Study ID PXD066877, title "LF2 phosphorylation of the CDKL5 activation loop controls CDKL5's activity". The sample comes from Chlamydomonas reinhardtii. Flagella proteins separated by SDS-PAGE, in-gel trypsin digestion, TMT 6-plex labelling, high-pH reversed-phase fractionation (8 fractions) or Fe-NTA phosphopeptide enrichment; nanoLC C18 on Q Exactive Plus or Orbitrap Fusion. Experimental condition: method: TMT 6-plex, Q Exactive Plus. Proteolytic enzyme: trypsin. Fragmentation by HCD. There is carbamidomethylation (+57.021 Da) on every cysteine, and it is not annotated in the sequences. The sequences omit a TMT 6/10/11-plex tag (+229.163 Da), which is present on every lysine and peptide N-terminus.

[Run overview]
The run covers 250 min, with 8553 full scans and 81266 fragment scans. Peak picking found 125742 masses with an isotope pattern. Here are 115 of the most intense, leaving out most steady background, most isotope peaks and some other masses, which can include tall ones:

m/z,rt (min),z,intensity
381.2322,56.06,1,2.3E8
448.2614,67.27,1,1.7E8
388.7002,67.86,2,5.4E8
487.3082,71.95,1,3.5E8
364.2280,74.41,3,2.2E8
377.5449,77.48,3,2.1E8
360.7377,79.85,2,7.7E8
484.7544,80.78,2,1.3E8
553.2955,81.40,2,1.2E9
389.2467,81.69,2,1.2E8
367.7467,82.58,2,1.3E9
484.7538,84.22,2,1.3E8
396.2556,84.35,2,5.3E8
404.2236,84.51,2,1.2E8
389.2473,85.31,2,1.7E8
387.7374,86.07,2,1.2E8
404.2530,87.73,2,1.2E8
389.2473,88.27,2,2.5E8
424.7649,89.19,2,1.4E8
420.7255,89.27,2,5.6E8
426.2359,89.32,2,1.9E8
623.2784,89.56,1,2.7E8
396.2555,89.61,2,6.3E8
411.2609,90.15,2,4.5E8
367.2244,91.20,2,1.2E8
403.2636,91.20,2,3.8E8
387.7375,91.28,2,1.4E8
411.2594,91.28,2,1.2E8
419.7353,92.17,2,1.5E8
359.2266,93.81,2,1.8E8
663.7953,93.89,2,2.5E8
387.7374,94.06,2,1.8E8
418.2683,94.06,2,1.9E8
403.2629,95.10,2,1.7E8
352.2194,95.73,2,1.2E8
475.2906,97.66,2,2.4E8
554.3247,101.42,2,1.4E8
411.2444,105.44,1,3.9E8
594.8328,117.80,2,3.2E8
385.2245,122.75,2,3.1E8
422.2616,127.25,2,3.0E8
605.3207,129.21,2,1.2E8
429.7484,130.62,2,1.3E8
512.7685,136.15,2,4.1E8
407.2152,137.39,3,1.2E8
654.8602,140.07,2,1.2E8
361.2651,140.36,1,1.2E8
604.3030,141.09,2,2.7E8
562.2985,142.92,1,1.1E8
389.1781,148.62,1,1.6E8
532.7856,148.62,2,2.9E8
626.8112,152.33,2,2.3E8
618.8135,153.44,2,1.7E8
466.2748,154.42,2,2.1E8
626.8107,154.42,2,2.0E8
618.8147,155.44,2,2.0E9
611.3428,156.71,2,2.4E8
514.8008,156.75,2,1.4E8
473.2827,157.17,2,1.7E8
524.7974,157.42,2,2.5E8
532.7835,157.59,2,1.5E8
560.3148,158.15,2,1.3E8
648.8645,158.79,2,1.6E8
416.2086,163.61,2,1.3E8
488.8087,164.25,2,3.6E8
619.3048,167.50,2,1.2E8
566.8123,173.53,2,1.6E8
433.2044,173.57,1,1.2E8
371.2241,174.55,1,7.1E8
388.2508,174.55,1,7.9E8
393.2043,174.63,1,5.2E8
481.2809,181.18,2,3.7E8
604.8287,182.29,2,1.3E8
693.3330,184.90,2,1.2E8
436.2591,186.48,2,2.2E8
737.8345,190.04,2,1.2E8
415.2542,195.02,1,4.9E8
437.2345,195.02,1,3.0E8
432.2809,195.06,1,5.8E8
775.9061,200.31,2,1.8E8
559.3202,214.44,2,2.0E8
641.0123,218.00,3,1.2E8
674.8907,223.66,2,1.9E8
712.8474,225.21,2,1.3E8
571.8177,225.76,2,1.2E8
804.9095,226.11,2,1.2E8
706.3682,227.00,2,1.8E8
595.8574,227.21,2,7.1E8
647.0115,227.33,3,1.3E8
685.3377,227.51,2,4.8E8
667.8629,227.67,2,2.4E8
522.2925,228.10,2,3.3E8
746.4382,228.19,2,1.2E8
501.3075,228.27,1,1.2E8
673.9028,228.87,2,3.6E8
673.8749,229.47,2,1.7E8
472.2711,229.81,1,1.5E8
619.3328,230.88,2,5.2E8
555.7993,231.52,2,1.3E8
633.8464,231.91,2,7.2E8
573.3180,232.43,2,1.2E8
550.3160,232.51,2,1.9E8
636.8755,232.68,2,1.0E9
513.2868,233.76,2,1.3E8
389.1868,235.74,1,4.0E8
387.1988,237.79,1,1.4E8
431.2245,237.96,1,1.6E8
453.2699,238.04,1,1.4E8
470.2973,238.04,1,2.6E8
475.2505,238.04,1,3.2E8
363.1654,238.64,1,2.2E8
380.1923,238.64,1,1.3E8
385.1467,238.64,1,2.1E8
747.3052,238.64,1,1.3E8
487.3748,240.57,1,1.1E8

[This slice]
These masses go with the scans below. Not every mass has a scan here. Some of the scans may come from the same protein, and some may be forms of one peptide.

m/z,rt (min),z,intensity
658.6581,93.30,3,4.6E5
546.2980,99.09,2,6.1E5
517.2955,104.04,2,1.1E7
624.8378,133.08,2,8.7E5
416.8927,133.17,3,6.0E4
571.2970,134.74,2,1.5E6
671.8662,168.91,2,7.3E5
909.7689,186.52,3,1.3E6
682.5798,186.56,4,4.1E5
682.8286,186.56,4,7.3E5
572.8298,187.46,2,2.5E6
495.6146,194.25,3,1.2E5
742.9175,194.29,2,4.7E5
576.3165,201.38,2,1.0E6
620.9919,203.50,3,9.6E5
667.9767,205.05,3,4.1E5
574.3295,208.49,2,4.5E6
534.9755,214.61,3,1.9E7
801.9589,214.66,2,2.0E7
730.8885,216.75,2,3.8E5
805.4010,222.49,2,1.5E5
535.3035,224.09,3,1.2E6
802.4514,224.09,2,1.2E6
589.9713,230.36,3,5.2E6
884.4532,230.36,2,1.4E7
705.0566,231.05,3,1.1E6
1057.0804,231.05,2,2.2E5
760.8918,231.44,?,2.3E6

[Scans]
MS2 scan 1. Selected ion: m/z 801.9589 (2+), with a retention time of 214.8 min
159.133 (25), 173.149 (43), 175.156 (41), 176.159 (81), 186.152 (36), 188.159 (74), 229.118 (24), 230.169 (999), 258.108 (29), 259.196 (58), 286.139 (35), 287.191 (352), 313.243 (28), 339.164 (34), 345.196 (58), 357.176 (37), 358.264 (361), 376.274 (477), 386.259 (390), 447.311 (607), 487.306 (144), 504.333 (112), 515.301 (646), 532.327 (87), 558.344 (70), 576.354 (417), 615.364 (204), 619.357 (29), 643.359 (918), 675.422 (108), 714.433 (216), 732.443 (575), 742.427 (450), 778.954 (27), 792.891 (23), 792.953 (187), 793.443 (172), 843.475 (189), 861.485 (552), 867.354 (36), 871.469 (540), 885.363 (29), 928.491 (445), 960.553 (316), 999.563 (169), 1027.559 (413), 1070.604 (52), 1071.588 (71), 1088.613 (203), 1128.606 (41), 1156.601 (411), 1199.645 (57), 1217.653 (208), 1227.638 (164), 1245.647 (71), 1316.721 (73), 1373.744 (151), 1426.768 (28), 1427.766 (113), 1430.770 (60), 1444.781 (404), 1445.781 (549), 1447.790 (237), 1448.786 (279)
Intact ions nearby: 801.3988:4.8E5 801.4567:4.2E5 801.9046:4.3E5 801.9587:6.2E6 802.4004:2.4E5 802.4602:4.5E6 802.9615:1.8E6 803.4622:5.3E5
Likeliest peptide: GVEQVEGVEAK
Chance of being right: 99%
Source protein: NAD(P)H dehydrogenase (quinone) (CHLRE_10g456100v5, Q19VH5)
Annotation: 230.169: whole tag, 643.359: b4, 515.301: b3, 447.311: y2, 732.443: y5, 861.485: y6, 871.469: b6, 376.274: y1, 742.427: b5, 928.491: b7, 576.354: y3, 1027.559: b8, 1156.601: b9, 386.259: b2, 358.264: a2, 287.191: b1, 960.553: y7, 714.433: y5-H2O, 1217.653: y9, 615.364: a4, 1088.613: y8, 843.475: y6-H2O, 792.953: precursor-H2O++, 793.443: precursor-NH3++, 999.563: a8, 1227.638: b10, 487.306: a3, 675.422: y4, 1316.721: y10, 1071.588: y8-NH3, 558.344: y3-H2O, 259.196: a1, 1199.645: y9-H2O, 1070.604: y8-H2O, 1128.606: a9, 357.176: int VEQ, 286.139: int VEG, 339.164: int VEQ-H2O, 258.108: int EQ, 229.118: int VE

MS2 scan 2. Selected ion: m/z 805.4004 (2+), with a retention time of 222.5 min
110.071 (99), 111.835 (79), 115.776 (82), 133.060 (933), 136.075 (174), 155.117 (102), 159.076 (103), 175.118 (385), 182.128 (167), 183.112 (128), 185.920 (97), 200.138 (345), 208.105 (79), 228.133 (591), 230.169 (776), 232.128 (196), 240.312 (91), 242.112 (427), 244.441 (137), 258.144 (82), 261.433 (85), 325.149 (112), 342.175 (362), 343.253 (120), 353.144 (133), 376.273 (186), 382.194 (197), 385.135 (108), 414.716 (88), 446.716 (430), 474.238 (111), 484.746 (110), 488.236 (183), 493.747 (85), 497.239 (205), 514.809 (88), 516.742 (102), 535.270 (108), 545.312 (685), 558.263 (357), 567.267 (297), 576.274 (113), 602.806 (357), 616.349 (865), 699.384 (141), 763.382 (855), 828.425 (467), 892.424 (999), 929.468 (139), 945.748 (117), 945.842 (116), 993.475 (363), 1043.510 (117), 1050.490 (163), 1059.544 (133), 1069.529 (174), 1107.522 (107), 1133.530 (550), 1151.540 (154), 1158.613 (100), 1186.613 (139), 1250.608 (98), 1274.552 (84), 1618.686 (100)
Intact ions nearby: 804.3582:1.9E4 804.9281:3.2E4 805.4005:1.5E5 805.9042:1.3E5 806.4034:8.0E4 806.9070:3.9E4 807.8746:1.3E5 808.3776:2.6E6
Likeliest peptide: ISDAM(+15.99)ETGTVQVN
Chance of being right: 99%
Source protein: NADP-dependent glyceraldehyde-3-phosphate dehydrogenase (CHLRE_12g556600v5, A0A2K3D5S6)
Annotation: 892.424: b6, 133.060: y1, 616.349: b4, 763.382: b5, 230.169: whole tag, 545.312: b3, 1133.530: b9-H2O, 828.425: b6-CH4SO, 993.475: b7, 342.175: y3-H2O, 232.128: y2, 1050.490: b8, 1151.540: b9, 699.384: b5-CH4SO, 929.468: b7-CH4SO, 1186.613: b10-CH4SO, 343.253: b1, 1250.608: b10, 258.144: int GTV

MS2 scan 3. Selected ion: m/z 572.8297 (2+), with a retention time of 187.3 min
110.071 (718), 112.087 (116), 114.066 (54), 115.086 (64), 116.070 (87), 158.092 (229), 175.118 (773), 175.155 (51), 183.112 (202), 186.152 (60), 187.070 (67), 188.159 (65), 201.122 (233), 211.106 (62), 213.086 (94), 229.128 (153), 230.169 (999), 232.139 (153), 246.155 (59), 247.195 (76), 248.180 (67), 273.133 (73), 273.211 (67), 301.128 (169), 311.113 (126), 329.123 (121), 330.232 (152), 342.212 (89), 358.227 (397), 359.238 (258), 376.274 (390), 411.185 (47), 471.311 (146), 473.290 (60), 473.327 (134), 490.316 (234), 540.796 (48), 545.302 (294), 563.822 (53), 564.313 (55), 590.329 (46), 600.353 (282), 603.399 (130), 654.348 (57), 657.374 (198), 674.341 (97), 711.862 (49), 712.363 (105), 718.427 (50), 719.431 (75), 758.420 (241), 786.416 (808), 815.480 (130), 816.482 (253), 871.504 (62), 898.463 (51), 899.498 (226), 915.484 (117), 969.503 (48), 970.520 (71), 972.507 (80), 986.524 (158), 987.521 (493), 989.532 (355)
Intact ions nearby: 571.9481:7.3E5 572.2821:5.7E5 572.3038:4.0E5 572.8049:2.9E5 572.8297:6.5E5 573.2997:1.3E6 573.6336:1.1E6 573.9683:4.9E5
Likeliest peptide: QLEGELAR
Chance of being right: 99%
Source protein: Uncharacterized protein (CHLRE_01g029800v5, A0A2K3E6P4)
Annotation: 230.169: whole tag, 786.416: b5, 175.118: y1, 358.227: b1, 545.302: y5, 600.353: b3, 359.238: y3, 758.420: a5, 158.092: y1-NH3, 899.498: b6, 657.374: b4, 229.128: y2-NH3, 330.232: a1, 471.311: b2, 112.087: imm(R-NH3), 674.341: y6, 342.212: y3-NH3, 871.504: a6, 246.155: y2, 564.313: precursor-NH3++, 563.822: precursor-H2O++

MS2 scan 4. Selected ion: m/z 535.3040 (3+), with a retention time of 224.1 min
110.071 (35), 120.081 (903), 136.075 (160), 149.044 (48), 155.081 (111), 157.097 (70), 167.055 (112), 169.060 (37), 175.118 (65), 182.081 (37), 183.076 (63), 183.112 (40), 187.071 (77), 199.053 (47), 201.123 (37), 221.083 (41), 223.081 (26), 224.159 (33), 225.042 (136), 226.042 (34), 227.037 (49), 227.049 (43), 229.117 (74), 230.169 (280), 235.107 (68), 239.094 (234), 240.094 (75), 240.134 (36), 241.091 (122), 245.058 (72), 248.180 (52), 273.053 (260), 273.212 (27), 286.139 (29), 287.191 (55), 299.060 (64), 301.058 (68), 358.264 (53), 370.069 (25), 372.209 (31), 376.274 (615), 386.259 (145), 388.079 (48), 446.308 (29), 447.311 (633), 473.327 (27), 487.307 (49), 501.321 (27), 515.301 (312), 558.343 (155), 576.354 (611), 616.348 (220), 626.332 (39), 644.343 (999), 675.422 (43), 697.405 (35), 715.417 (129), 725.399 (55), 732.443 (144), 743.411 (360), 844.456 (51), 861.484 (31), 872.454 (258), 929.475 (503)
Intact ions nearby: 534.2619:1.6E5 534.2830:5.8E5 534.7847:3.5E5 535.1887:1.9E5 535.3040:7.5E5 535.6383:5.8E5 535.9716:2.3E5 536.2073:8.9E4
Relative to scan 1, this peptide measures about 0.99 Da heavier. Recurring here: that scan's b2, b3, y1, y2, y3, y4, y5 and y6. Shifted by that mass: that scan's b4 to 644.343, b5 to 743.411, b6 to 872.454, b7 to 929.475.
Likeliest peptide: GVEQ(+0.98)VEGVEAK
Chance of being right: 99%
Source protein: NAD(P)H dehydrogenase (quinone) (CHLRE_10g456100v5, Q19VH5)
Annotation: 644.343: b4, 447.311: y2, 376.274: y1, 576.354: y3, 929.475: b7, 743.411: b5, 515.301: b3, 230.169: whole tag, 872.454: b6, 616.348: a4, 558.343: y3-H2O, 386.259: b2, 732.443: y5, 715.417: y5-NH3, 187.071: int EG, 229.117: int VE, 157.097: int GV, 725.399: b5-H2O, 287.191: b1, 358.264: a2, 844.456: y6-NH3, 487.307: a3, 675.422: y4, 626.332: b4-H2O, 169.060: int EG-H2O, 201.123: int VE-CO, 224.159: y2++, 861.484: y6, 286.139: int VEG

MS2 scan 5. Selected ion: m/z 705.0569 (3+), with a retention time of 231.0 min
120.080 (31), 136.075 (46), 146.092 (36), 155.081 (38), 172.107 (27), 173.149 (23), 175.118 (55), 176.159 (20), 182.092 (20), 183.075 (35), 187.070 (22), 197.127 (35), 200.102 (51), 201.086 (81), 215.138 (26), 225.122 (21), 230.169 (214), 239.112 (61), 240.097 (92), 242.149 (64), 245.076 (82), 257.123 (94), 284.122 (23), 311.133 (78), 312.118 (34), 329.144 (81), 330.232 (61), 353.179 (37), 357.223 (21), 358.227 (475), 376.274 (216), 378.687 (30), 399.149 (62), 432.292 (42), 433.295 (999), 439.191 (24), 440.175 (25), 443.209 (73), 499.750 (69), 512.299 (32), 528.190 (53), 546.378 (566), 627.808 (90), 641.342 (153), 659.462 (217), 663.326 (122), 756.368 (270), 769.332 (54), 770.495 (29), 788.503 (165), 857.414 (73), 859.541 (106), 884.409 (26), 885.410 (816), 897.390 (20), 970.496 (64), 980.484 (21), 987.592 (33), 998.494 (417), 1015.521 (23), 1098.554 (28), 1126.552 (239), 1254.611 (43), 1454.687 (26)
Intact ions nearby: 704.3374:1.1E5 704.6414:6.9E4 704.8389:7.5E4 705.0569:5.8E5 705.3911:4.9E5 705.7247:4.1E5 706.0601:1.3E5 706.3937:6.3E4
Likeliest peptide: QPGEDELQQAEILGK
Chance of being right: 99%
Source protein: NAD(P)H dehydrogenase (quinone) (CHLRE_10g456100v5, Q19VH5)
Annotation: 433.295: y2, 885.410: b6, 546.378: y3, 358.227: b1, 998.494: b7, 756.368: b5, 1126.552: b8, 659.462: y4, 376.274: y1, 230.169: whole tag, 788.503: y5, 641.342: b4, 859.541: y6, 257.123: int QQ, 245.076: int ED, 201.086: int AE, 329.144: int QAE, 311.133: int QAE-H2O, 857.414: a6, 242.149: int LQ, 970.496: a7, 399.149: int PGED, 330.232: y4++, 528.190: int PGEDE, 200.102: int QA, 1254.611: b9, 155.081: int PG, 183.075: int AE-H2O, 987.592: y7, 512.299: b3, 770.495: y5-H2O, 1098.554: a8, 172.107: int QA-CO, 1454.687: b11, 284.122: int PGE, 187.070: int GE, 980.484: b7-H2O

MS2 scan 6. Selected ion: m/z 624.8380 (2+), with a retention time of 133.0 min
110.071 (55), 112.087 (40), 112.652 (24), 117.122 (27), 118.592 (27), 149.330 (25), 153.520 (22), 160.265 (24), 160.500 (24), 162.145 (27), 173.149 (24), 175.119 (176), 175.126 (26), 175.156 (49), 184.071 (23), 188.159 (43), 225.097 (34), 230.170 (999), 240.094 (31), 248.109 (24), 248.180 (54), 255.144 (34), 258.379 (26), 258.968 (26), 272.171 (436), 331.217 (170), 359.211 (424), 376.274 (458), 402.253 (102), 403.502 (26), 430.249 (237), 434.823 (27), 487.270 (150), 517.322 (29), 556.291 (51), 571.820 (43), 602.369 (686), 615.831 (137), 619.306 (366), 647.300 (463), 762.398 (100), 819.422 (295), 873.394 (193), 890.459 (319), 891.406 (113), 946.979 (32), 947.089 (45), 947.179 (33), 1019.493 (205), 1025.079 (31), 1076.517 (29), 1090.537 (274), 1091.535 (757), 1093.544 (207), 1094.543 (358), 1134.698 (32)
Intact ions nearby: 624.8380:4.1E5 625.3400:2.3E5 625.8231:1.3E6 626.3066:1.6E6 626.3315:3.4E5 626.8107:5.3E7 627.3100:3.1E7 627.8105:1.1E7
Likeliest peptide: EAGCPEK
Chance of being right: 98%
Source protein: PB1 domain-containing protein (CHLRE_10g430501v5, A0A2K3D9U2)
Annotation: 230.170: whole tag, 602.369: y3, 647.300: b4, 376.274: y1, 359.211: b1, 619.306: a4, 890.459: y6, 819.422: y5, 430.249: b2, 873.394: b6, 331.217: a1, 487.270: b3, 615.831: precursor-H2O++, 402.253: a2, 762.398: y4

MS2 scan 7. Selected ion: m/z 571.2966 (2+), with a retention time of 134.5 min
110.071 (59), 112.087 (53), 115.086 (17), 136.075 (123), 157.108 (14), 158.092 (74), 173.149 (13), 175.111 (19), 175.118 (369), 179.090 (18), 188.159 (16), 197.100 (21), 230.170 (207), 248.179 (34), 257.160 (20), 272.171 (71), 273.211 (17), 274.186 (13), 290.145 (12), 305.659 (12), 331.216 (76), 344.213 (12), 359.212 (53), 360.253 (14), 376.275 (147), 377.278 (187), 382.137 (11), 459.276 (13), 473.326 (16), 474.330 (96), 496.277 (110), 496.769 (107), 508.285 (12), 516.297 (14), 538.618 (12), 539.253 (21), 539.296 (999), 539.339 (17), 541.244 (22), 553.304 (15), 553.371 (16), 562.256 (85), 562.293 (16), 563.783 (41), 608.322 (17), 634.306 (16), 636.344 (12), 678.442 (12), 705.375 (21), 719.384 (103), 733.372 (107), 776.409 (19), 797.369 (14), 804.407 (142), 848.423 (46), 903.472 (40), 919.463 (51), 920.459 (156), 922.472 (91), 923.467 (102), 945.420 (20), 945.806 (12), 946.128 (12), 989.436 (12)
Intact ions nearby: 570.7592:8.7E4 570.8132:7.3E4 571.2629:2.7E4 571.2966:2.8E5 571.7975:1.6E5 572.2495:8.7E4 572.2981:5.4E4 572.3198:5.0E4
Likeliest peptide: EM(+15.99)QYAVR
Chance of being right: 90%
Source protein: Uncharacterized protein (CHLRE_01g029800v5, A0A2K3E6P4)
Annotation: 539.296: precursor-CH4SO++, 175.118: y1, 230.170: whole tag, 804.407: b5-CH4SO, 136.075: imm(Y), 733.372: b4-CH4SO, 719.384: y6-CH4SO, 331.216: a1, 158.092: y1-NH3, 112.087: imm(R-NH3), 359.212: b1, 903.472: b6-CH4SO, 257.160: y2-NH3, 634.306: b3, 562.293: precursor-H2O++, 157.108: y1-H2O, 797.369: b4, 274.186: y2, 508.285: y4, 636.344: y5

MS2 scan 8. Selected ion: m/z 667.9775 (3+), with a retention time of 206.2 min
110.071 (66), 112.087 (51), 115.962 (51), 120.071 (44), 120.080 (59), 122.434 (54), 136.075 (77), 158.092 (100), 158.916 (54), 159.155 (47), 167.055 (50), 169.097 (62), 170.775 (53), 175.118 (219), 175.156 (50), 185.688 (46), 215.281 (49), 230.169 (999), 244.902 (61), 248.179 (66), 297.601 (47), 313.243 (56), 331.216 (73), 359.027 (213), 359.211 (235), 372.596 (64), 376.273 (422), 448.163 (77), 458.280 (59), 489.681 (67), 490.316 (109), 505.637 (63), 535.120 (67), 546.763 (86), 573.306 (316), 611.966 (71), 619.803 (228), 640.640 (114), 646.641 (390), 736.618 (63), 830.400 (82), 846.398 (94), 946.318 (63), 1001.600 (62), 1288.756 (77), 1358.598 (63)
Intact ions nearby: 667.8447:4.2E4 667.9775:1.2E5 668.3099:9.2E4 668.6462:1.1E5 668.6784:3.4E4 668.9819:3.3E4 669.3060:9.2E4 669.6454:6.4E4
Likeliest peptide: unknown

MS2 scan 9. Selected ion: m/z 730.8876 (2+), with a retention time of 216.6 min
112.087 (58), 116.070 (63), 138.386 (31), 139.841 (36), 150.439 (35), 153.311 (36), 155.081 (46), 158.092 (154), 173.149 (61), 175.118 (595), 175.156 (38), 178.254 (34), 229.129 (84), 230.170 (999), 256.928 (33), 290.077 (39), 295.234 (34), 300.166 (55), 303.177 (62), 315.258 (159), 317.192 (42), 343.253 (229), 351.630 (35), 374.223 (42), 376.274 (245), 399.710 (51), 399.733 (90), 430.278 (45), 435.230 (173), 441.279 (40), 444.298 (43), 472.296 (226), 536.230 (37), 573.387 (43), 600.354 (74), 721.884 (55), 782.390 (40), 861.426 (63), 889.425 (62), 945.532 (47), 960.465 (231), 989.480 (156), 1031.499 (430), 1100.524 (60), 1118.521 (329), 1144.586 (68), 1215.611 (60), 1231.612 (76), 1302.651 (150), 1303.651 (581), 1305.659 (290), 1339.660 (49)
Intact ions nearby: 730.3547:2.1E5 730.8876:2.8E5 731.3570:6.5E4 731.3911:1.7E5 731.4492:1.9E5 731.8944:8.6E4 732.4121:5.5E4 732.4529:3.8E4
Likeliest peptide: LEQECAAIAAR
Chance of being right: 99%
Source protein: Uncharacterized protein (CHLRE_01g029800v5, A0A2K3E6P4)
Annotation: 230.170: whole tag, 175.118: y1, 1031.499: b7, 1118.521: y10, 960.465: b6, 343.253: b1, 472.296: b2, 315.258: a1, 989.480: y9, 158.092: y1-NH3, 229.129: y2-NH3, 600.354: b3, 1144.586: b8, 861.426: y8, 889.425: b5, 1215.611: b9, 112.087: imm(R-NH3), 721.884: precursor-H2O++, 300.166: y3-NH3, 430.278: y4, 444.298: a2, 317.192: y3, 290.077: int EC

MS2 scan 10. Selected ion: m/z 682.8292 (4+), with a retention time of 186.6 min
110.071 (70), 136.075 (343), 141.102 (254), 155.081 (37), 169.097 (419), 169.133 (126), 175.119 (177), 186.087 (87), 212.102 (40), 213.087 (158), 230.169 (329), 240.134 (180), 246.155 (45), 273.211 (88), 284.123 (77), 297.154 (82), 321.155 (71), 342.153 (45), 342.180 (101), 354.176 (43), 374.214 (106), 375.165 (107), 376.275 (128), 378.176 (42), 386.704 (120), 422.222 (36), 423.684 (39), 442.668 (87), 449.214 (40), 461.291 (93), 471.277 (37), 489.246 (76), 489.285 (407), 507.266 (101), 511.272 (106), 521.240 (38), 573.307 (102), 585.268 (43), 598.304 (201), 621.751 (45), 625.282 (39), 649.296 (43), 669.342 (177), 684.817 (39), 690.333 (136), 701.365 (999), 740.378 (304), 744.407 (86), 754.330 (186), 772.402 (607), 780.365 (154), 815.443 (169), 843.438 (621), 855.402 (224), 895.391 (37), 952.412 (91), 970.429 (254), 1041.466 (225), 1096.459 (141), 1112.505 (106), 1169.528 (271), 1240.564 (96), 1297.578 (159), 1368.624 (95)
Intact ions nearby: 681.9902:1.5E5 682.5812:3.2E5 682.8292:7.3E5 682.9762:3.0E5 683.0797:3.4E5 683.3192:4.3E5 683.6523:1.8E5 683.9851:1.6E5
Likeliest peptide: TGTPDAAPAAGGYAGAGAADDAASHQAR as its M+1 isotope
Chance of being right: 99%
Source protein: C2HC/C3H-type domain-containing protein (CHLRE_04g217952v5, A0A2K3DTK5)
Annotation: 701.365: b5, 843.438: b7, 772.402: b6, 169.097: int AP, 489.285: b3, 136.075: imm(Y), 230.169: whole tag, 740.378: y7, 1169.528: y12, 141.102: int AP-CO, 970.429: y9, 1041.466: y10, 855.402: y8, 598.304: y5, 240.134: int AAP, 669.342: y6, 175.119: y1, 815.443: a7, 1297.578: y14, 213.087: int PD, 1112.505: y11, 511.272: y4, 374.214: y3, 1240.564: y13, 1368.624: y15, 461.291: a3, 952.412: y9-H2O, 186.087: int AGG, 744.407: a6, 297.154: int PAAG, 284.123: int PDA, 110.071: imm(H), 246.155: y2, 354.176: int PAAGG, 585.268: y12++, 649.296: y14++, 684.817: y15++, 521.240: y10++, 471.277: b3-H2O

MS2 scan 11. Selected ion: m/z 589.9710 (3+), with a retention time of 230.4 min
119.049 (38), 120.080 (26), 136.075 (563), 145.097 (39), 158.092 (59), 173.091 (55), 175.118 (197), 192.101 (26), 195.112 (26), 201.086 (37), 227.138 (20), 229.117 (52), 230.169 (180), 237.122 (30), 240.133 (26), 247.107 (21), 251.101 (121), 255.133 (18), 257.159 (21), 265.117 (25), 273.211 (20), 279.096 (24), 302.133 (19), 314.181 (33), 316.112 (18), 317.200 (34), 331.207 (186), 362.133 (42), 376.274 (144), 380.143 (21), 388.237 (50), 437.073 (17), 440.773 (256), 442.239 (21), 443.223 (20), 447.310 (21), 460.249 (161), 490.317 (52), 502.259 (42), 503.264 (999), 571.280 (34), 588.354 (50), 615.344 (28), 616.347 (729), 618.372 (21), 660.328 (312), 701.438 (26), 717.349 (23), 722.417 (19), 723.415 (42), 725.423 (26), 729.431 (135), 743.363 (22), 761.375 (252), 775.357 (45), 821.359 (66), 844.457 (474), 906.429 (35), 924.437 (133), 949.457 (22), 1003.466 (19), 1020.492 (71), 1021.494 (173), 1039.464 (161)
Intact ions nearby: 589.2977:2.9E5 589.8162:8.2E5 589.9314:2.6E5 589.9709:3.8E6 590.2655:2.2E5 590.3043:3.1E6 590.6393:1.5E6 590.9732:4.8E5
Likeliest peptide: SADLIDYTAEEGVR
Chance of being right: 99%
Source protein: NADP-dependent glyceraldehyde-3-phosphate dehydrogenase (CHLRE_12g556600v5, A0A2K3D5S6)
Annotation: 503.264: b3, 616.347: b4, 136.075: imm(Y), 844.457: b6, 660.328: y6, 761.375: y7, 175.118: y1, 331.207: y3, 230.169: whole tag, 460.249: y4, 1039.464: y9, 729.431: b5, 924.437: y8, 251.101: int DY-CO, 158.092: y1-NH3, 173.091: int TA, 229.117: int DL, 388.237: b2, 588.354: a4, 362.133: int DYT-H2O, 145.097: int TA-CO, 201.086: int AE, 906.429: y8-H2O, 317.200: b1, 571.280: y5-H2O, 314.181: y3-NH3, 237.122: int YT-CO, 701.438: a5, 265.117: int YT, 279.096: int DY, 717.349: y13-H2O++, 743.363: y7-H2O, 442.239: y4-H2O, 247.107: int YT-H2O, 380.143: int DYT, 257.159: y2-NH3, 443.223: y4-NH3, 302.133: int TAE, 316.112: int EEG

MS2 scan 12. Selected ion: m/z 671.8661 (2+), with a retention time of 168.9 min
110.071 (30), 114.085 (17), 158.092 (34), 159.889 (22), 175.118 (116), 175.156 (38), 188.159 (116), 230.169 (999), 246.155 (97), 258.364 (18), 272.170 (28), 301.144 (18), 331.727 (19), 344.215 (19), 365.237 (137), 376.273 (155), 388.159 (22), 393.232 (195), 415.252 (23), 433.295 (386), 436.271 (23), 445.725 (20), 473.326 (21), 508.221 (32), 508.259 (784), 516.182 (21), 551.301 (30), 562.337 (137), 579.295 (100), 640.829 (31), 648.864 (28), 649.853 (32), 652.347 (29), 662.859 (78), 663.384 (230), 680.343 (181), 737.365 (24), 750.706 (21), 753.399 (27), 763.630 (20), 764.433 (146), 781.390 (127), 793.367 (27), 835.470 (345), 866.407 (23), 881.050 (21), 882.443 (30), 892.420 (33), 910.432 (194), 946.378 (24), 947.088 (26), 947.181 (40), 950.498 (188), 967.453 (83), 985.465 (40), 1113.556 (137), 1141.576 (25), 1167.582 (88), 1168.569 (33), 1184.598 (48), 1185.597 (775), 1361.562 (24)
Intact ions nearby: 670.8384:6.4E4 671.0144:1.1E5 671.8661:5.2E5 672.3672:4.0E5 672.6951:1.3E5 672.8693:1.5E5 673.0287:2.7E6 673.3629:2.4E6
Likeliest peptide: YDATTEGK
Chance of being right: 99%
Source protein: Fructose-bisphosphate aldolase 1, chloroplastic (ALDCHL, Q42690)
Annotation: 230.169: whole tag, 508.259: b2, 433.295: y2, 835.470: y6, 663.384: y4, 393.232: b1, 910.432: b6, 950.498: y7, 680.343: b4, 376.273: y1, 764.433: y5, 365.237: a1, 562.337: y3, 781.390: b5, 579.295: b3, 967.453: b7, 662.859: precursor-H2O++, 892.420: b6-H2O, 551.301: a3, 882.443: a6, 652.347: a4, 753.399: a5

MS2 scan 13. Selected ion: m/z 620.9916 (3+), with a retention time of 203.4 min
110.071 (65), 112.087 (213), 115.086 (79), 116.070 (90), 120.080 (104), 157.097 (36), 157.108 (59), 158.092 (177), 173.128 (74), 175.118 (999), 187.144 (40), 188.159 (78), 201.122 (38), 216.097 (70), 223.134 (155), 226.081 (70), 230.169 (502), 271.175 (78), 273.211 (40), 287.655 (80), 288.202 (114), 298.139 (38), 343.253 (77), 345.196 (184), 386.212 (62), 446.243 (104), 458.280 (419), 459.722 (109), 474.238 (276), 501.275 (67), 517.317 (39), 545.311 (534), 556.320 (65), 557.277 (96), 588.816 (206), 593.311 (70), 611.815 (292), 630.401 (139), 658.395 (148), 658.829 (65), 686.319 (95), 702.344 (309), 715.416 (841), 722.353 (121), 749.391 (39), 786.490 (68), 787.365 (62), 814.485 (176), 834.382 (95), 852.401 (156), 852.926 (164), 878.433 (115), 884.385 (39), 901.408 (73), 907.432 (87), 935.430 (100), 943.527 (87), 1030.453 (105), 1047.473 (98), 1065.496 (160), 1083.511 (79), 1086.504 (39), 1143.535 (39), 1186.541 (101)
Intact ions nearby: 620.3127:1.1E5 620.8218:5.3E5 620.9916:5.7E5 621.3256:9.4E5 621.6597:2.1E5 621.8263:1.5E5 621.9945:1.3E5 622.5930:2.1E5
Likeliest peptide: LDSIGVENTEENRR
Chance of being right: 99%
Source protein: Fructose-bisphosphate aldolase 1, chloroplastic (ALDCHL, Q42690)
Annotation: 175.118: y1, 715.416: b5, 545.311: b3, 230.169: whole tag, 458.280: b2, 702.344: y12++, 112.087: imm(R-NH3), 158.092: y1-NH3, 814.485: b6, 223.134: y3++, 658.395: b4, 630.401: a4, 459.722: y7++, 1030.453: y8-NH3, 1186.541: y10-NH3, 1047.473: y8, 557.277: y4-NH3, 686.319: y5-NH3, 943.527: b7, 287.655: y4++, 343.253: b1, 173.128: int SI-CO, 901.408: y7-NH3, 216.097: int NT, 786.490: a6, 658.829: y11++, 787.365: y6-NH3, 157.108: y1-H2O, 517.317: a3, 201.122: int SI, 157.097: int GV

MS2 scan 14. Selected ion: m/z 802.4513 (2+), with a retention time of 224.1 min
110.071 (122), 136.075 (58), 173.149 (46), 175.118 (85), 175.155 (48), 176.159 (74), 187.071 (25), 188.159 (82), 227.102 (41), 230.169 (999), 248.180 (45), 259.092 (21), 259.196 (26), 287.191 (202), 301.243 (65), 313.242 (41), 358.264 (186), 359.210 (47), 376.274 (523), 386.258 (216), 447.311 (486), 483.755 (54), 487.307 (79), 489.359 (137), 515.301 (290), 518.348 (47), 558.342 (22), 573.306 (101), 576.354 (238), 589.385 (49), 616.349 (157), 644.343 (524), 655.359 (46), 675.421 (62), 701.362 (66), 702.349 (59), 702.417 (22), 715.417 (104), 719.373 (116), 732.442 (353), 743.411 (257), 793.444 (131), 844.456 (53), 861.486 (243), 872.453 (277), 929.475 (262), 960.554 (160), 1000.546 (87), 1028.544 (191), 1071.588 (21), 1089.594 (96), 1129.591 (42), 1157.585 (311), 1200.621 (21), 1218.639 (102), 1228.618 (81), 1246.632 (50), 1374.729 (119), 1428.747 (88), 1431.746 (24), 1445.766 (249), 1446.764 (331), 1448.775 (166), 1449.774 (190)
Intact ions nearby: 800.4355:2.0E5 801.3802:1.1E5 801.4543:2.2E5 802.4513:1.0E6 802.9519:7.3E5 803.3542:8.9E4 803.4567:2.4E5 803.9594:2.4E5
Same neutral mass as scan 4, at another charge and at about the same time. The peaks in common include scan 4's b6, b7, y1, y2, y3, y4, y5 and y6.
Likeliest peptide: GVEQ(+0.98)VEGVEAK
Chance of being right: 99%
Source protein: NAD(P)H dehydrogenase (quinone) (CHLRE_10g456100v5, Q19VH5)
Annotation: 230.169: whole tag, 644.343: b4, 376.274: y1, 447.311: y2, 732.442: y5, 1157.585: b9, 515.301: b3, 872.453: b6, 929.475: b7, 743.411: b5, 861.486: y6, 576.354: y3, 386.258: b2, 287.191: b1, 1028.544: b8, 358.264: a2, 960.554: y7, 616.349: a4, 793.444: precursor-H2O++, 715.417: y5-NH3, 1218.639: y9, 1089.594: y8, 1000.546: a8, 1228.618: b10, 487.307: a3, 675.421: y4, 844.456: y6-NH3, 1129.591: a9, 259.196: a1, 187.071: int EG, 558.342: y3-H2O, 259.092: int EQ(+0.98), 1071.588: y8-H2O, 1200.621: y9-H2O

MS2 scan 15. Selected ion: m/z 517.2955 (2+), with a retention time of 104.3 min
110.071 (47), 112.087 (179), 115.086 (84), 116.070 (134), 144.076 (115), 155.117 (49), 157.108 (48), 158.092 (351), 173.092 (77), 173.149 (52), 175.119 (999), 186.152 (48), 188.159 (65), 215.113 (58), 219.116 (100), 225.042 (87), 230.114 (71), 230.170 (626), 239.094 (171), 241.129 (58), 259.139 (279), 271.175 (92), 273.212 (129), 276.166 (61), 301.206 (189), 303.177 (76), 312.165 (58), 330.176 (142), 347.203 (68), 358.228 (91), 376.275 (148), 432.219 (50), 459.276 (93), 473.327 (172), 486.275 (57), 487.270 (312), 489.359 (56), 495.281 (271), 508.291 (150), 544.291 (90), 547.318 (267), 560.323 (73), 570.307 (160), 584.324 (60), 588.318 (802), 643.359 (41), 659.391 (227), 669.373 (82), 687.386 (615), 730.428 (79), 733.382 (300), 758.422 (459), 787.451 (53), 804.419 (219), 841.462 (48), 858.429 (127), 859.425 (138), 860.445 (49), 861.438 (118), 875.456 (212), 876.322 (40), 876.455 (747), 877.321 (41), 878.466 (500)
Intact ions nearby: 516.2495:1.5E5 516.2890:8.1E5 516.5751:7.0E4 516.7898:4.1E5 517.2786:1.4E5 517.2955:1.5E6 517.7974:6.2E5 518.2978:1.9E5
Likeliest peptide: AGETVATR
Chance of being right: 99%
Source protein: Uncharacterized protein (CHLRE_01g029800v5, A0A2K3E6P4)
Annotation: 175.119: y1, 588.318: b4, 230.170: whole tag, 687.386: b5, 758.422: b6, 158.092: y1-NH3, 487.270: b3, 733.382: y7, 259.139: y2-NH3, 547.318: y5, 659.391: a5, 301.206: b1, 112.087: imm(R-NH3), 570.307: b4-H2O, 508.291: precursor-H2O++, 330.176: y3-NH3, 273.212: a1, 459.276: a3, 358.228: b2, 669.373: b5-H2O, 730.428: a6, 173.092: int AT, 560.323: a4, 347.203: y3, 276.166: y2, 157.108: y1-H2O, 841.462: b7-H2O

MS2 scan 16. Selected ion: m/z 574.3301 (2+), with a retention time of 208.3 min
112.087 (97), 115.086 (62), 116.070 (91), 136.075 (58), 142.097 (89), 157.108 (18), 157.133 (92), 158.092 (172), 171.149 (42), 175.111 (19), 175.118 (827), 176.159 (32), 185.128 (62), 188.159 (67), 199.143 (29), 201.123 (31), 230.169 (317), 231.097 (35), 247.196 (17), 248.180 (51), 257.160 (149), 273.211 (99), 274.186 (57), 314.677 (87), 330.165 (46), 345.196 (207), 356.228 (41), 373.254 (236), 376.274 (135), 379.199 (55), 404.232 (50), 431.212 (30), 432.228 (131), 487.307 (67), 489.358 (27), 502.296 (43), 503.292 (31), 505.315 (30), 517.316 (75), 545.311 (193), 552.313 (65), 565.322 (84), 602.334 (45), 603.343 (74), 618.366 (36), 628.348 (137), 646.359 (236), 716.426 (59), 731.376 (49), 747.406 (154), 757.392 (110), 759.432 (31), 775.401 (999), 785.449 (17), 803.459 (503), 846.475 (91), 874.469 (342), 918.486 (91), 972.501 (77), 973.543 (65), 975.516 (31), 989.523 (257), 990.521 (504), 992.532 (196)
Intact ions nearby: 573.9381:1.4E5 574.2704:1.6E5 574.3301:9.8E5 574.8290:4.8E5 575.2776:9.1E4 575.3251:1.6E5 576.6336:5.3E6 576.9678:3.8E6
Likeliest peptide: DSLTEVVR
Chance of being right: 99%
Source protein: NADP-dependent glyceraldehyde-3-phosphate dehydrogenase (CHLRE_12g556600v5, A0A2K3D5S6)
Annotation: 775.401: b5, 175.118: y1, 803.459: y7, 874.469: b6, 230.169: whole tag, 646.359: b4, 373.254: y3, 345.196: b1, 545.311: b3, 158.092: y1-NH3, 747.406: a5, 257.160: y2-NH3, 628.348: b4-H2O, 432.228: b2, 757.392: b5-H2O, 112.087: imm(R-NH3), 846.475: a6, 565.322: precursor-H2O++, 517.316: a3, 603.343: y5, 973.543: b7, 716.426: y6, 274.186: y2, 404.232: a2, 330.165: int TEV, 502.296: y4, 171.149: int VV-CO, 356.228: y3-NH3, 618.366: a4, 231.097: int TE, 201.123: int SL, 431.212: int SLTE, 199.143: int VV, 157.108: y1-H2O, 785.449: y7-H2O

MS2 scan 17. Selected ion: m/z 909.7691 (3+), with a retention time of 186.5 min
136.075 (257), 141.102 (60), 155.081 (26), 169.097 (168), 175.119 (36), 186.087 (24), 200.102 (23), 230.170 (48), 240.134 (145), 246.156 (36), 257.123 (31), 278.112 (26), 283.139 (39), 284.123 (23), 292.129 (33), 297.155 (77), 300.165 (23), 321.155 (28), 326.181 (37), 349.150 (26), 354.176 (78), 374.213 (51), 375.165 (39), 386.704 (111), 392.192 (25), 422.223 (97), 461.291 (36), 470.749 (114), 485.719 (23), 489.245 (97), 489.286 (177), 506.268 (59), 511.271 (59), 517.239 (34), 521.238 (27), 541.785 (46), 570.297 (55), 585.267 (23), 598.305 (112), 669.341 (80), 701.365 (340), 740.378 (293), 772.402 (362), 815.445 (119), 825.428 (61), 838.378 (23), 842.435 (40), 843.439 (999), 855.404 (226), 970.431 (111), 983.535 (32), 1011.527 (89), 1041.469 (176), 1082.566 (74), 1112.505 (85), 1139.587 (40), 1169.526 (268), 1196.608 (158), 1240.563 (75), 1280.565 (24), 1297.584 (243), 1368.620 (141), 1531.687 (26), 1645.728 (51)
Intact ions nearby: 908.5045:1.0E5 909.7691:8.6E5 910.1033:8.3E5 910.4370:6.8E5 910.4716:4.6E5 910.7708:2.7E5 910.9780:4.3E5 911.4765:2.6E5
Likeliest peptide: TGTPDAAPAAGGYAGAGAADDAASHQAR
Chance of being right: 99%
Source protein: C2HC/C3H-type domain-containing protein (CHLRE_04g217952v5, A0A2K3DTK5)
Annotation: 843.439: b7, 772.402: b6, 701.365: b5, 740.378: y7, 1169.526: y12, 136.075: imm(Y), 1297.584: y14, 855.404: y8, 489.286: b3, 1041.469: y10, 169.097: int AP, 1196.608: b12, 240.134: int AAP, 1368.620: y15, 815.445: a7, 598.305: y5, 970.431: y9, 1011.527: b9, 1112.505: y11, 669.341: y6, 354.176: int PAAGG, 297.155: int PAAG, 1240.563: y13, 1082.566: b10, 825.428: b7-H2O, 141.102: int AP-CO, 511.271: y4, 1645.728: y18, 374.213: y3, 230.170: whole tag, 1139.587: b11, 246.156: y2, 461.291: a3, 175.119: y1, 517.239: int PAAGGY, 292.129: int GYA, 983.535: a9, 257.123: int AAGG, 521.238: y10++, 278.112: int GGY, 1531.687: y16, 349.150: int AGGY, 186.087: int AGG, 1280.565: y14-NH3, 485.719: y9++, 585.267: y12++, 200.102: int QA, 838.378: y8-NH3, 284.123: int PDA

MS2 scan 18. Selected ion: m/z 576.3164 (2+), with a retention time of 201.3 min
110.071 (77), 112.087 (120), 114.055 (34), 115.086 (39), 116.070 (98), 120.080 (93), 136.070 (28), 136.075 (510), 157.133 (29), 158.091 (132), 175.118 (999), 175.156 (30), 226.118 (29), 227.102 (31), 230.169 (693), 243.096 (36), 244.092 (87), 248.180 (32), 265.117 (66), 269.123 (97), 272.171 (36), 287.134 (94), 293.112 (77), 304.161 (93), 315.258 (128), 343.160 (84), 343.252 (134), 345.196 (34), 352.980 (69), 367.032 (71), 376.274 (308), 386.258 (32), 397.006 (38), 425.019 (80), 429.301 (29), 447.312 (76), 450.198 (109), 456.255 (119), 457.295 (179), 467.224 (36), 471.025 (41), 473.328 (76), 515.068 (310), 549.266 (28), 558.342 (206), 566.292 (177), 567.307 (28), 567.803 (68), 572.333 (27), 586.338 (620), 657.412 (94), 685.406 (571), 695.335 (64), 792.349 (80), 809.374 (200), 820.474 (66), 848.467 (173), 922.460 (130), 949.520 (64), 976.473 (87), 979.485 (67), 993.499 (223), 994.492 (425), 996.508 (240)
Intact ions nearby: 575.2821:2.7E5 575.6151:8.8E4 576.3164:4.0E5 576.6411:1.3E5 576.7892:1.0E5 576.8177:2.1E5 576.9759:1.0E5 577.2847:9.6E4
Likeliest peptide: LNEVYER
Chance of being right: 99%
Source protein: ABC transporter domain-containing protein (CHLRE_01g034950v5, A0A2K3E754)
Annotation: 175.118: y1, 230.169: whole tag, 586.338: b3, 685.406: b4, 136.075: imm(Y), 558.342: a3, 809.374: y6, 457.295: b2, 566.292: y4, 848.467: b5, 343.252: b1, 158.091: y1-NH3, 315.258: a1, 112.087: imm(R-NH3), 450.198: y3-NH3, 287.134: y2-NH3, 657.412: a4, 304.161: y2, 244.092: int NE, 343.160: int NEV, 792.349: y6-NH3, 293.112: int YE, 567.803: precursor-NH3++, 265.117: int YE-CO, 820.474: a5, 695.335: y5, 467.224: y3, 429.301: a2, 567.307: precursor-H2O++, 549.266: y4-NH3

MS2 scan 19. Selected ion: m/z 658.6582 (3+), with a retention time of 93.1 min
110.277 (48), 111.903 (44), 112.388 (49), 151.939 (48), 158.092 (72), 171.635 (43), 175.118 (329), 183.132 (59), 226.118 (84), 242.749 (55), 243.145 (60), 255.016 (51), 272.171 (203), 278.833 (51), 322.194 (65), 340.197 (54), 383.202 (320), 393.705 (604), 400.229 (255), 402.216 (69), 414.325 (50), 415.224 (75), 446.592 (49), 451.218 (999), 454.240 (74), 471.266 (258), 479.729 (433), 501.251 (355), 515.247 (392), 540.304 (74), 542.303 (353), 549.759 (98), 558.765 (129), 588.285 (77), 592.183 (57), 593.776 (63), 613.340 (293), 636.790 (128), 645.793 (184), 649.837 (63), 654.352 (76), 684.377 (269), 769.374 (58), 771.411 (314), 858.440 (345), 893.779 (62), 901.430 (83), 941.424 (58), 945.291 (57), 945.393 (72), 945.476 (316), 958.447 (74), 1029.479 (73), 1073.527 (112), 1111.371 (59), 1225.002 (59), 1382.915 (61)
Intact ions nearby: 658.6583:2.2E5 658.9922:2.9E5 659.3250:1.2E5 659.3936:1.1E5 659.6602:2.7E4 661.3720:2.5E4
Likeliest peptide: RGGGNDDGASSSAAAAPQR
Chance of being right: 99%
Source protein: ABC transporter domain-containing protein (CHLRE_01g034950v5, A0A2K3E754)
Annotation: 451.218: b7++, 393.705: b6++, 479.729: b8++, 515.247: b9++, 542.303: y5, 858.440: y9, 175.118: y1, 383.202: y3-NH3, 945.476: y10, 771.411: y8, 613.340: y6, 684.377: y7, 471.266: y4, 400.229: y3, 645.793: b12++, 558.765: b10++, 636.790: b12-H2O++, 1073.527: y12, 549.759: b10-H2O++, 226.118: int PQ, 901.430: b7, 654.352: b5-NH3, 540.304: b4-NH3, 958.447: b8, 454.240: y4-NH3, 1029.479: b9, 158.092: y1-NH3, 769.374: b6-NH3, 941.424: b8-NH3

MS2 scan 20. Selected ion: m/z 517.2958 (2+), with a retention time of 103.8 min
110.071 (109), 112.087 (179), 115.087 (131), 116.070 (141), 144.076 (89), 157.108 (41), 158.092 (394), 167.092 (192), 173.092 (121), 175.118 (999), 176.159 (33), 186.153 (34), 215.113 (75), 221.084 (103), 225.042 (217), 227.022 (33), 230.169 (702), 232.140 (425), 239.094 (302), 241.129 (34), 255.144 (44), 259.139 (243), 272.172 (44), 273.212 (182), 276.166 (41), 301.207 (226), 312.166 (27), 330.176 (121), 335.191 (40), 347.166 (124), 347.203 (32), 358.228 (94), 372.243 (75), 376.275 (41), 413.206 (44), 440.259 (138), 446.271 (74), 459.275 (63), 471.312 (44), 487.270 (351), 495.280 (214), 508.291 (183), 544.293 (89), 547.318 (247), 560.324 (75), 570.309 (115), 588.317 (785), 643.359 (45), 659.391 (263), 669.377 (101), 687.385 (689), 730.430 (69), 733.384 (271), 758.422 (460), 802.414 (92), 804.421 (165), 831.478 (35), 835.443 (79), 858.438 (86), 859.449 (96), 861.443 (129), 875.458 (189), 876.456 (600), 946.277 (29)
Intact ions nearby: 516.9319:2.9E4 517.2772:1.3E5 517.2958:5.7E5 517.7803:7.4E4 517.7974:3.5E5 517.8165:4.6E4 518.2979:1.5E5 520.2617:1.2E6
Same precursor as scan 15. The peaks in common include scan 15's b4, b5, b6, y1, y2, y3, y5 and y7.
Likeliest peptide: AGETVATR
Chance of being right: 99%
Source protein: Uncharacterized protein (CHLRE_01g029800v5, A0A2K3E6P4)
Annotation: 175.118: y1, 588.317: b4, 230.169: whole tag, 687.385: b5, 758.422: b6, 158.092: y1-NH3, 487.270: b3, 733.384: y7, 659.391: a5, 547.318: y5, 259.139: y2-NH3, 301.207: b1, 508.291: precursor-H2O++, 273.212: a1, 112.087: imm(R-NH3), 173.092: int AT, 330.176: y3-NH3, 570.309: b4-H2O, 669.377: b5-H2O, 358.228: b2, 560.324: a4, 446.271: y4, 730.430: a6, 459.275: a3, 157.108: y1-H2O, 276.166: y2, 347.203: y3

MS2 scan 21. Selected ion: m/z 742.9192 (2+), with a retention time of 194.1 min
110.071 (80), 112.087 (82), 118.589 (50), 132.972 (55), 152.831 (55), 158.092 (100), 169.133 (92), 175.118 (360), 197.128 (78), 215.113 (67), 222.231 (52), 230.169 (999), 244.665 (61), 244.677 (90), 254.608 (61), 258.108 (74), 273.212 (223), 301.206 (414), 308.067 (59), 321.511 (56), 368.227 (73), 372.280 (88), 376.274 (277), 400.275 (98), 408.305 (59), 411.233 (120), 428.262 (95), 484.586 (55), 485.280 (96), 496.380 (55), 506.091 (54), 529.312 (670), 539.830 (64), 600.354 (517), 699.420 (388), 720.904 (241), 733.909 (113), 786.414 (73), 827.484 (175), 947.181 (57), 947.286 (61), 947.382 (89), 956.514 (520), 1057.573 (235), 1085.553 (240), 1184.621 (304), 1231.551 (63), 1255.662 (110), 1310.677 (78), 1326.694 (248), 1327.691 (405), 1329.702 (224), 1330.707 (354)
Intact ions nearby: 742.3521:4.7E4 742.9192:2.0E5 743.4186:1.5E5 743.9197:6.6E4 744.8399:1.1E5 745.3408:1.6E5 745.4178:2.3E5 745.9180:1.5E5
Likeliest peptide: AVEAVQETPVGR
Chance of being right: 99%
Source protein: C2 Aida-type domain-containing protein (CHLRE_12g487450v5, A0A2K3D2A8)
Annotation: 230.169: whole tag, 529.312: b3, 956.514: b7, 600.354: b4, 301.206: b1, 699.420: b5, 175.118: y1, 1184.621: y11, 1085.553: y10, 1057.573: b8, 273.212: a1, 827.484: b6, 411.233: y4-NH3, 733.909: precursor-H2O++, 158.092: y1-NH3, 400.275: b2, 428.262: y4, 169.133: int PV-CO, 372.280: a2, 112.087: imm(R-NH3), 197.128: int PV, 258.108: int QE, 786.414: y7, 215.113: y2-NH3

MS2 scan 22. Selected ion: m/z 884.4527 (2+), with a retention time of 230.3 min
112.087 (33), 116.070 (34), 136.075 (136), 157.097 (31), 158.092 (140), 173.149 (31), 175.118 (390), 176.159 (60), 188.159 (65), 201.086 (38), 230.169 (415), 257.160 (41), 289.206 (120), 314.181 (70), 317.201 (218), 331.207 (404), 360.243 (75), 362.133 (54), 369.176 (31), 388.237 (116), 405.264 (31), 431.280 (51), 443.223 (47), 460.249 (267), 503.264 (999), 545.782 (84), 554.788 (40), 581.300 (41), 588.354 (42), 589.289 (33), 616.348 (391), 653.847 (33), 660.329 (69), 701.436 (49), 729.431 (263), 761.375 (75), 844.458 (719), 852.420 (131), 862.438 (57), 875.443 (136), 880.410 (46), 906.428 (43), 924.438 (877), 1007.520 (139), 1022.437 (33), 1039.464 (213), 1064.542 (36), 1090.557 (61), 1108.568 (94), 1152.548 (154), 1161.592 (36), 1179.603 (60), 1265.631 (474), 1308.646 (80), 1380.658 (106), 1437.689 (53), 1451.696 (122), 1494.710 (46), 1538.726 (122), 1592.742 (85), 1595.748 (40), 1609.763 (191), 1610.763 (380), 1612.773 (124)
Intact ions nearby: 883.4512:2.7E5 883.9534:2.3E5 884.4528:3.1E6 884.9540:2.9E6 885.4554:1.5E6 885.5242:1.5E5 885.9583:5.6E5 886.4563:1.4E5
Same neutral mass as scan 11, at another charge and at about the same time. Recurring here: that scan's b6, y1, y3, y4, y6, y7, y8 and y9.
Likeliest peptide: SADLIDYTAEEGVR
Chance of being right: 99%
Source protein: NADP-dependent glyceraldehyde-3-phosphate dehydrogenase (CHLRE_12g556600v5, A0A2K3D5S6)
Annotation: 503.264: b3, 924.438: y8, 844.458: b6, 1265.631: y11, 230.169: whole tag, 331.207: y3, 616.348: b4, 175.118: y1, 460.249: y4, 729.431: b5, 317.201: b1, 1039.464: y9, 1152.548: y10, 158.092: y1-NH3, 1007.520: b7, 875.443: precursor-H2O++, 136.075: imm(Y), 1451.696: y13, 289.206: a1, 388.237: b2, 1380.658: y12, 1108.568: b8, 1308.646: b10, 761.375: y7, 360.243: a2, 314.181: y3-NH3, 660.329: y6, 1090.557: b8-H2O, 1179.603: b9, 1437.689: b11, 701.436: a5, 443.223: y4-NH3, 1494.710: b12, 906.428: y8-H2O, 588.354: a4, 257.160: y2-NH3, 201.086: int AE, 1161.592: b9-H2O, 589.289: y5, 112.087: imm(R-NH3), 1022.437: y9-NH3, 157.097: int GV

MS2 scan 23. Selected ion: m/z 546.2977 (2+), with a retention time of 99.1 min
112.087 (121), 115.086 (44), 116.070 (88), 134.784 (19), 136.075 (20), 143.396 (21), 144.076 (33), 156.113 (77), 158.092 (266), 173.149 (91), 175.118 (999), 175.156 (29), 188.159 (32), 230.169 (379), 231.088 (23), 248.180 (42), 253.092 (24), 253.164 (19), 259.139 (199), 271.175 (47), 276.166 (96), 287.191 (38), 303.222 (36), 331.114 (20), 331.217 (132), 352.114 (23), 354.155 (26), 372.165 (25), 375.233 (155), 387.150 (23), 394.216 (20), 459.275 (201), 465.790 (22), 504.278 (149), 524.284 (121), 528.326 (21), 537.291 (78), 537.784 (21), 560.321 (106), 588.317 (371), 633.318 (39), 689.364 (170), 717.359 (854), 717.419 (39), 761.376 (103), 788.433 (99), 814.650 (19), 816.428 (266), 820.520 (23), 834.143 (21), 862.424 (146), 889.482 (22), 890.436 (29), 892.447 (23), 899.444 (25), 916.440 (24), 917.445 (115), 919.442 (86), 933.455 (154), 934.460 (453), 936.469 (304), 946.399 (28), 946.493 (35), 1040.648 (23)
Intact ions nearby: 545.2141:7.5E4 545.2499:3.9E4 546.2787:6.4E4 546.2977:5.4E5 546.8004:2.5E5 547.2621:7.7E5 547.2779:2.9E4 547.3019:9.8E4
Likeliest peptide: TQEEVTR
Chance of being right: 99%
Source protein: Uncharacterized protein (CHLRE_01g029800v5, A0A2K3E6P4)
Annotation: 175.118: y1, 717.359: b4, 230.169: whole tag, 588.317: b3, 158.092: y1-NH3, 816.428: b5, 459.275: b2, 259.139: y2-NH3, 689.364: a4, 375.233: y3, 504.278: y4, 331.217: b1, 112.087: imm(R-NH3), 560.321: a3, 761.376: y6, 788.433: a5, 276.166: y2, 537.291: precursor-H2O++, 633.318: y5, 303.222: a1, 387.150: int QEE, 537.784: precursor-NH3++

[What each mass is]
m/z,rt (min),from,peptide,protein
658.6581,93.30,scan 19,RGGGNDDGASSSAAAAPQR,ABC transporter domain-containing protein (A0A2K3E754)
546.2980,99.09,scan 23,TQEEVTR,Uncharacterized protein (A0A2K3E6P4)
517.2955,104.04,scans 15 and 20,AGETVATR,Uncharacterized protein (A0A2K3E6P4)
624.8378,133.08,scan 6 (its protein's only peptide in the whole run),EAGCPEK,PB1 domain-containing protein (A0A2K3D9U2) (rests on one peptide)
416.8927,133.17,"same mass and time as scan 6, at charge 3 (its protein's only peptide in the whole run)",EAGCPEK,PB1 domain-containing protein (A0A2K3D9U2) (rests on one peptide)
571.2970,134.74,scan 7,EM(+15.99)QYAVR,Uncharacterized protein (A0A2K3E6P4)
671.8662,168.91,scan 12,YDATTEGK,ALDCHL
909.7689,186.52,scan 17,TGTPDAAPAAGGYAGAGAADDAASHQAR,C2HC/C3H-type domain-containing protein (A0A2K3DTK5)
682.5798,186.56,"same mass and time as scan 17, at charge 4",TGTPDAAPAAGGYAGAGAADDAASHQAR,C2HC/C3H-type domain-containing protein (A0A2K3DTK5)
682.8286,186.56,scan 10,TGTPDAAPAAGGYAGAGAADDAASHQAR as its M+1 isotope,C2HC/C3H-type domain-containing protein (A0A2K3DTK5)
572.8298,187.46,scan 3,QLEGELAR,Uncharacterized protein (A0A2K3E6P4)
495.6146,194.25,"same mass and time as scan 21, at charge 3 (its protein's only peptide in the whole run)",AVEAVQETPVGR,C2 Aida-type domain-containing protein (A0A2K3D2A8) (rests on one peptide)
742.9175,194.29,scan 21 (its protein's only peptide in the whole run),AVEAVQETPVGR,C2 Aida-type domain-containing protein (A0A2K3D2A8) (rests on one peptide)
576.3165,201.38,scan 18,LNEVYER,ABC transporter domain-containing protein (A0A2K3E754)
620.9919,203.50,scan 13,LDSIGVENTEENRR,ALDCHL
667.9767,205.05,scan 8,unknown,-
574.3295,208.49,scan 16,DSLTEVVR,NADP-dependent glyceraldehyde-3-phosphate dehydrogenase (A0A2K3D5S6)
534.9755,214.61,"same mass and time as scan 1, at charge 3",GVEQVEGVEAK,NAD(P)H dehydrogenase (quinone) (Q19VH5)
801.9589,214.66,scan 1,GVEQVEGVEAK,NAD(P)H dehydrogenase (quinone) (Q19VH5)
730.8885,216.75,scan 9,LEQECAAIAAR,Uncharacterized protein (A0A2K3E6P4)
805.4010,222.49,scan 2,ISDAM(+15.99)ETGTVQVN,NADP-dependent glyceraldehyde-3-phosphate dehydrogenase (A0A2K3D5S6)
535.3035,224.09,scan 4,GVEQ(+0.98)VEGVEAK,NAD(P)H dehydrogenase (quinone) (Q19VH5)
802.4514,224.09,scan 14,GVEQ(+0.98)VEGVEAK,NAD(P)H dehydrogenase (quinone) (Q19VH5)
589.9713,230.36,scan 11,SADLIDYTAEEGVR,NADP-dependent glyceraldehyde-3-phosphate dehydrogenase (A0A2K3D5S6)
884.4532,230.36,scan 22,SADLIDYTAEEGVR,NADP-dependent glyceraldehyde-3-phosphate dehydrogenase (A0A2K3D5S6)
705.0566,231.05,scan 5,QPGEDELQQAEILGK,NAD(P)H dehydrogenase (quinone) (Q19VH5)
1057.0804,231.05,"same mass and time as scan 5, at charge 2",QPGEDELQQAEILGK,NAD(P)H dehydrogenase (quinone) (Q19VH5)
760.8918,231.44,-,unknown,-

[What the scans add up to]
- Scans 1, 4, 5 and 14: 2 peptides of NAD(P)H dehydrogenase (quinone) (CHLRE_10g456100v5, Q19VH5). These scans cover residues 25-35 and 176-190 of its 201 residues.
- Scans 2, 11, 16 and 22: 3 peptides of NADP-dependent glyceraldehyde-3-phosphate dehydrogenase (CHLRE_12g556600v5, A0A2K3D5S6). These scans cover residues 110-131 and 436-448 of its 498 residues.
- Scans 3, 7, 9, 15, 20 and 23: 5 peptides of Uncharacterized protein (CHLRE_01g029800v5, A0A2K3E6P4). These scans cover residues 85-95, 137-143, 443-449, 460-467 and 696-703 of its 963 residues.
- Scans 12 and 13: 2 peptides of Fructose-bisphosphate aldolase 1, chloroplastic (ALDCHL, Q42690). These scans cover residues 62-75 and 357-364 of its 377 residues.
- Scans 18 and 19: 2 peptides of ABC transporter domain-containing protein (CHLRE_01g034950v5, A0A2K3E754). These scans cover residues 299-305 and 475-493 of its 740 residues.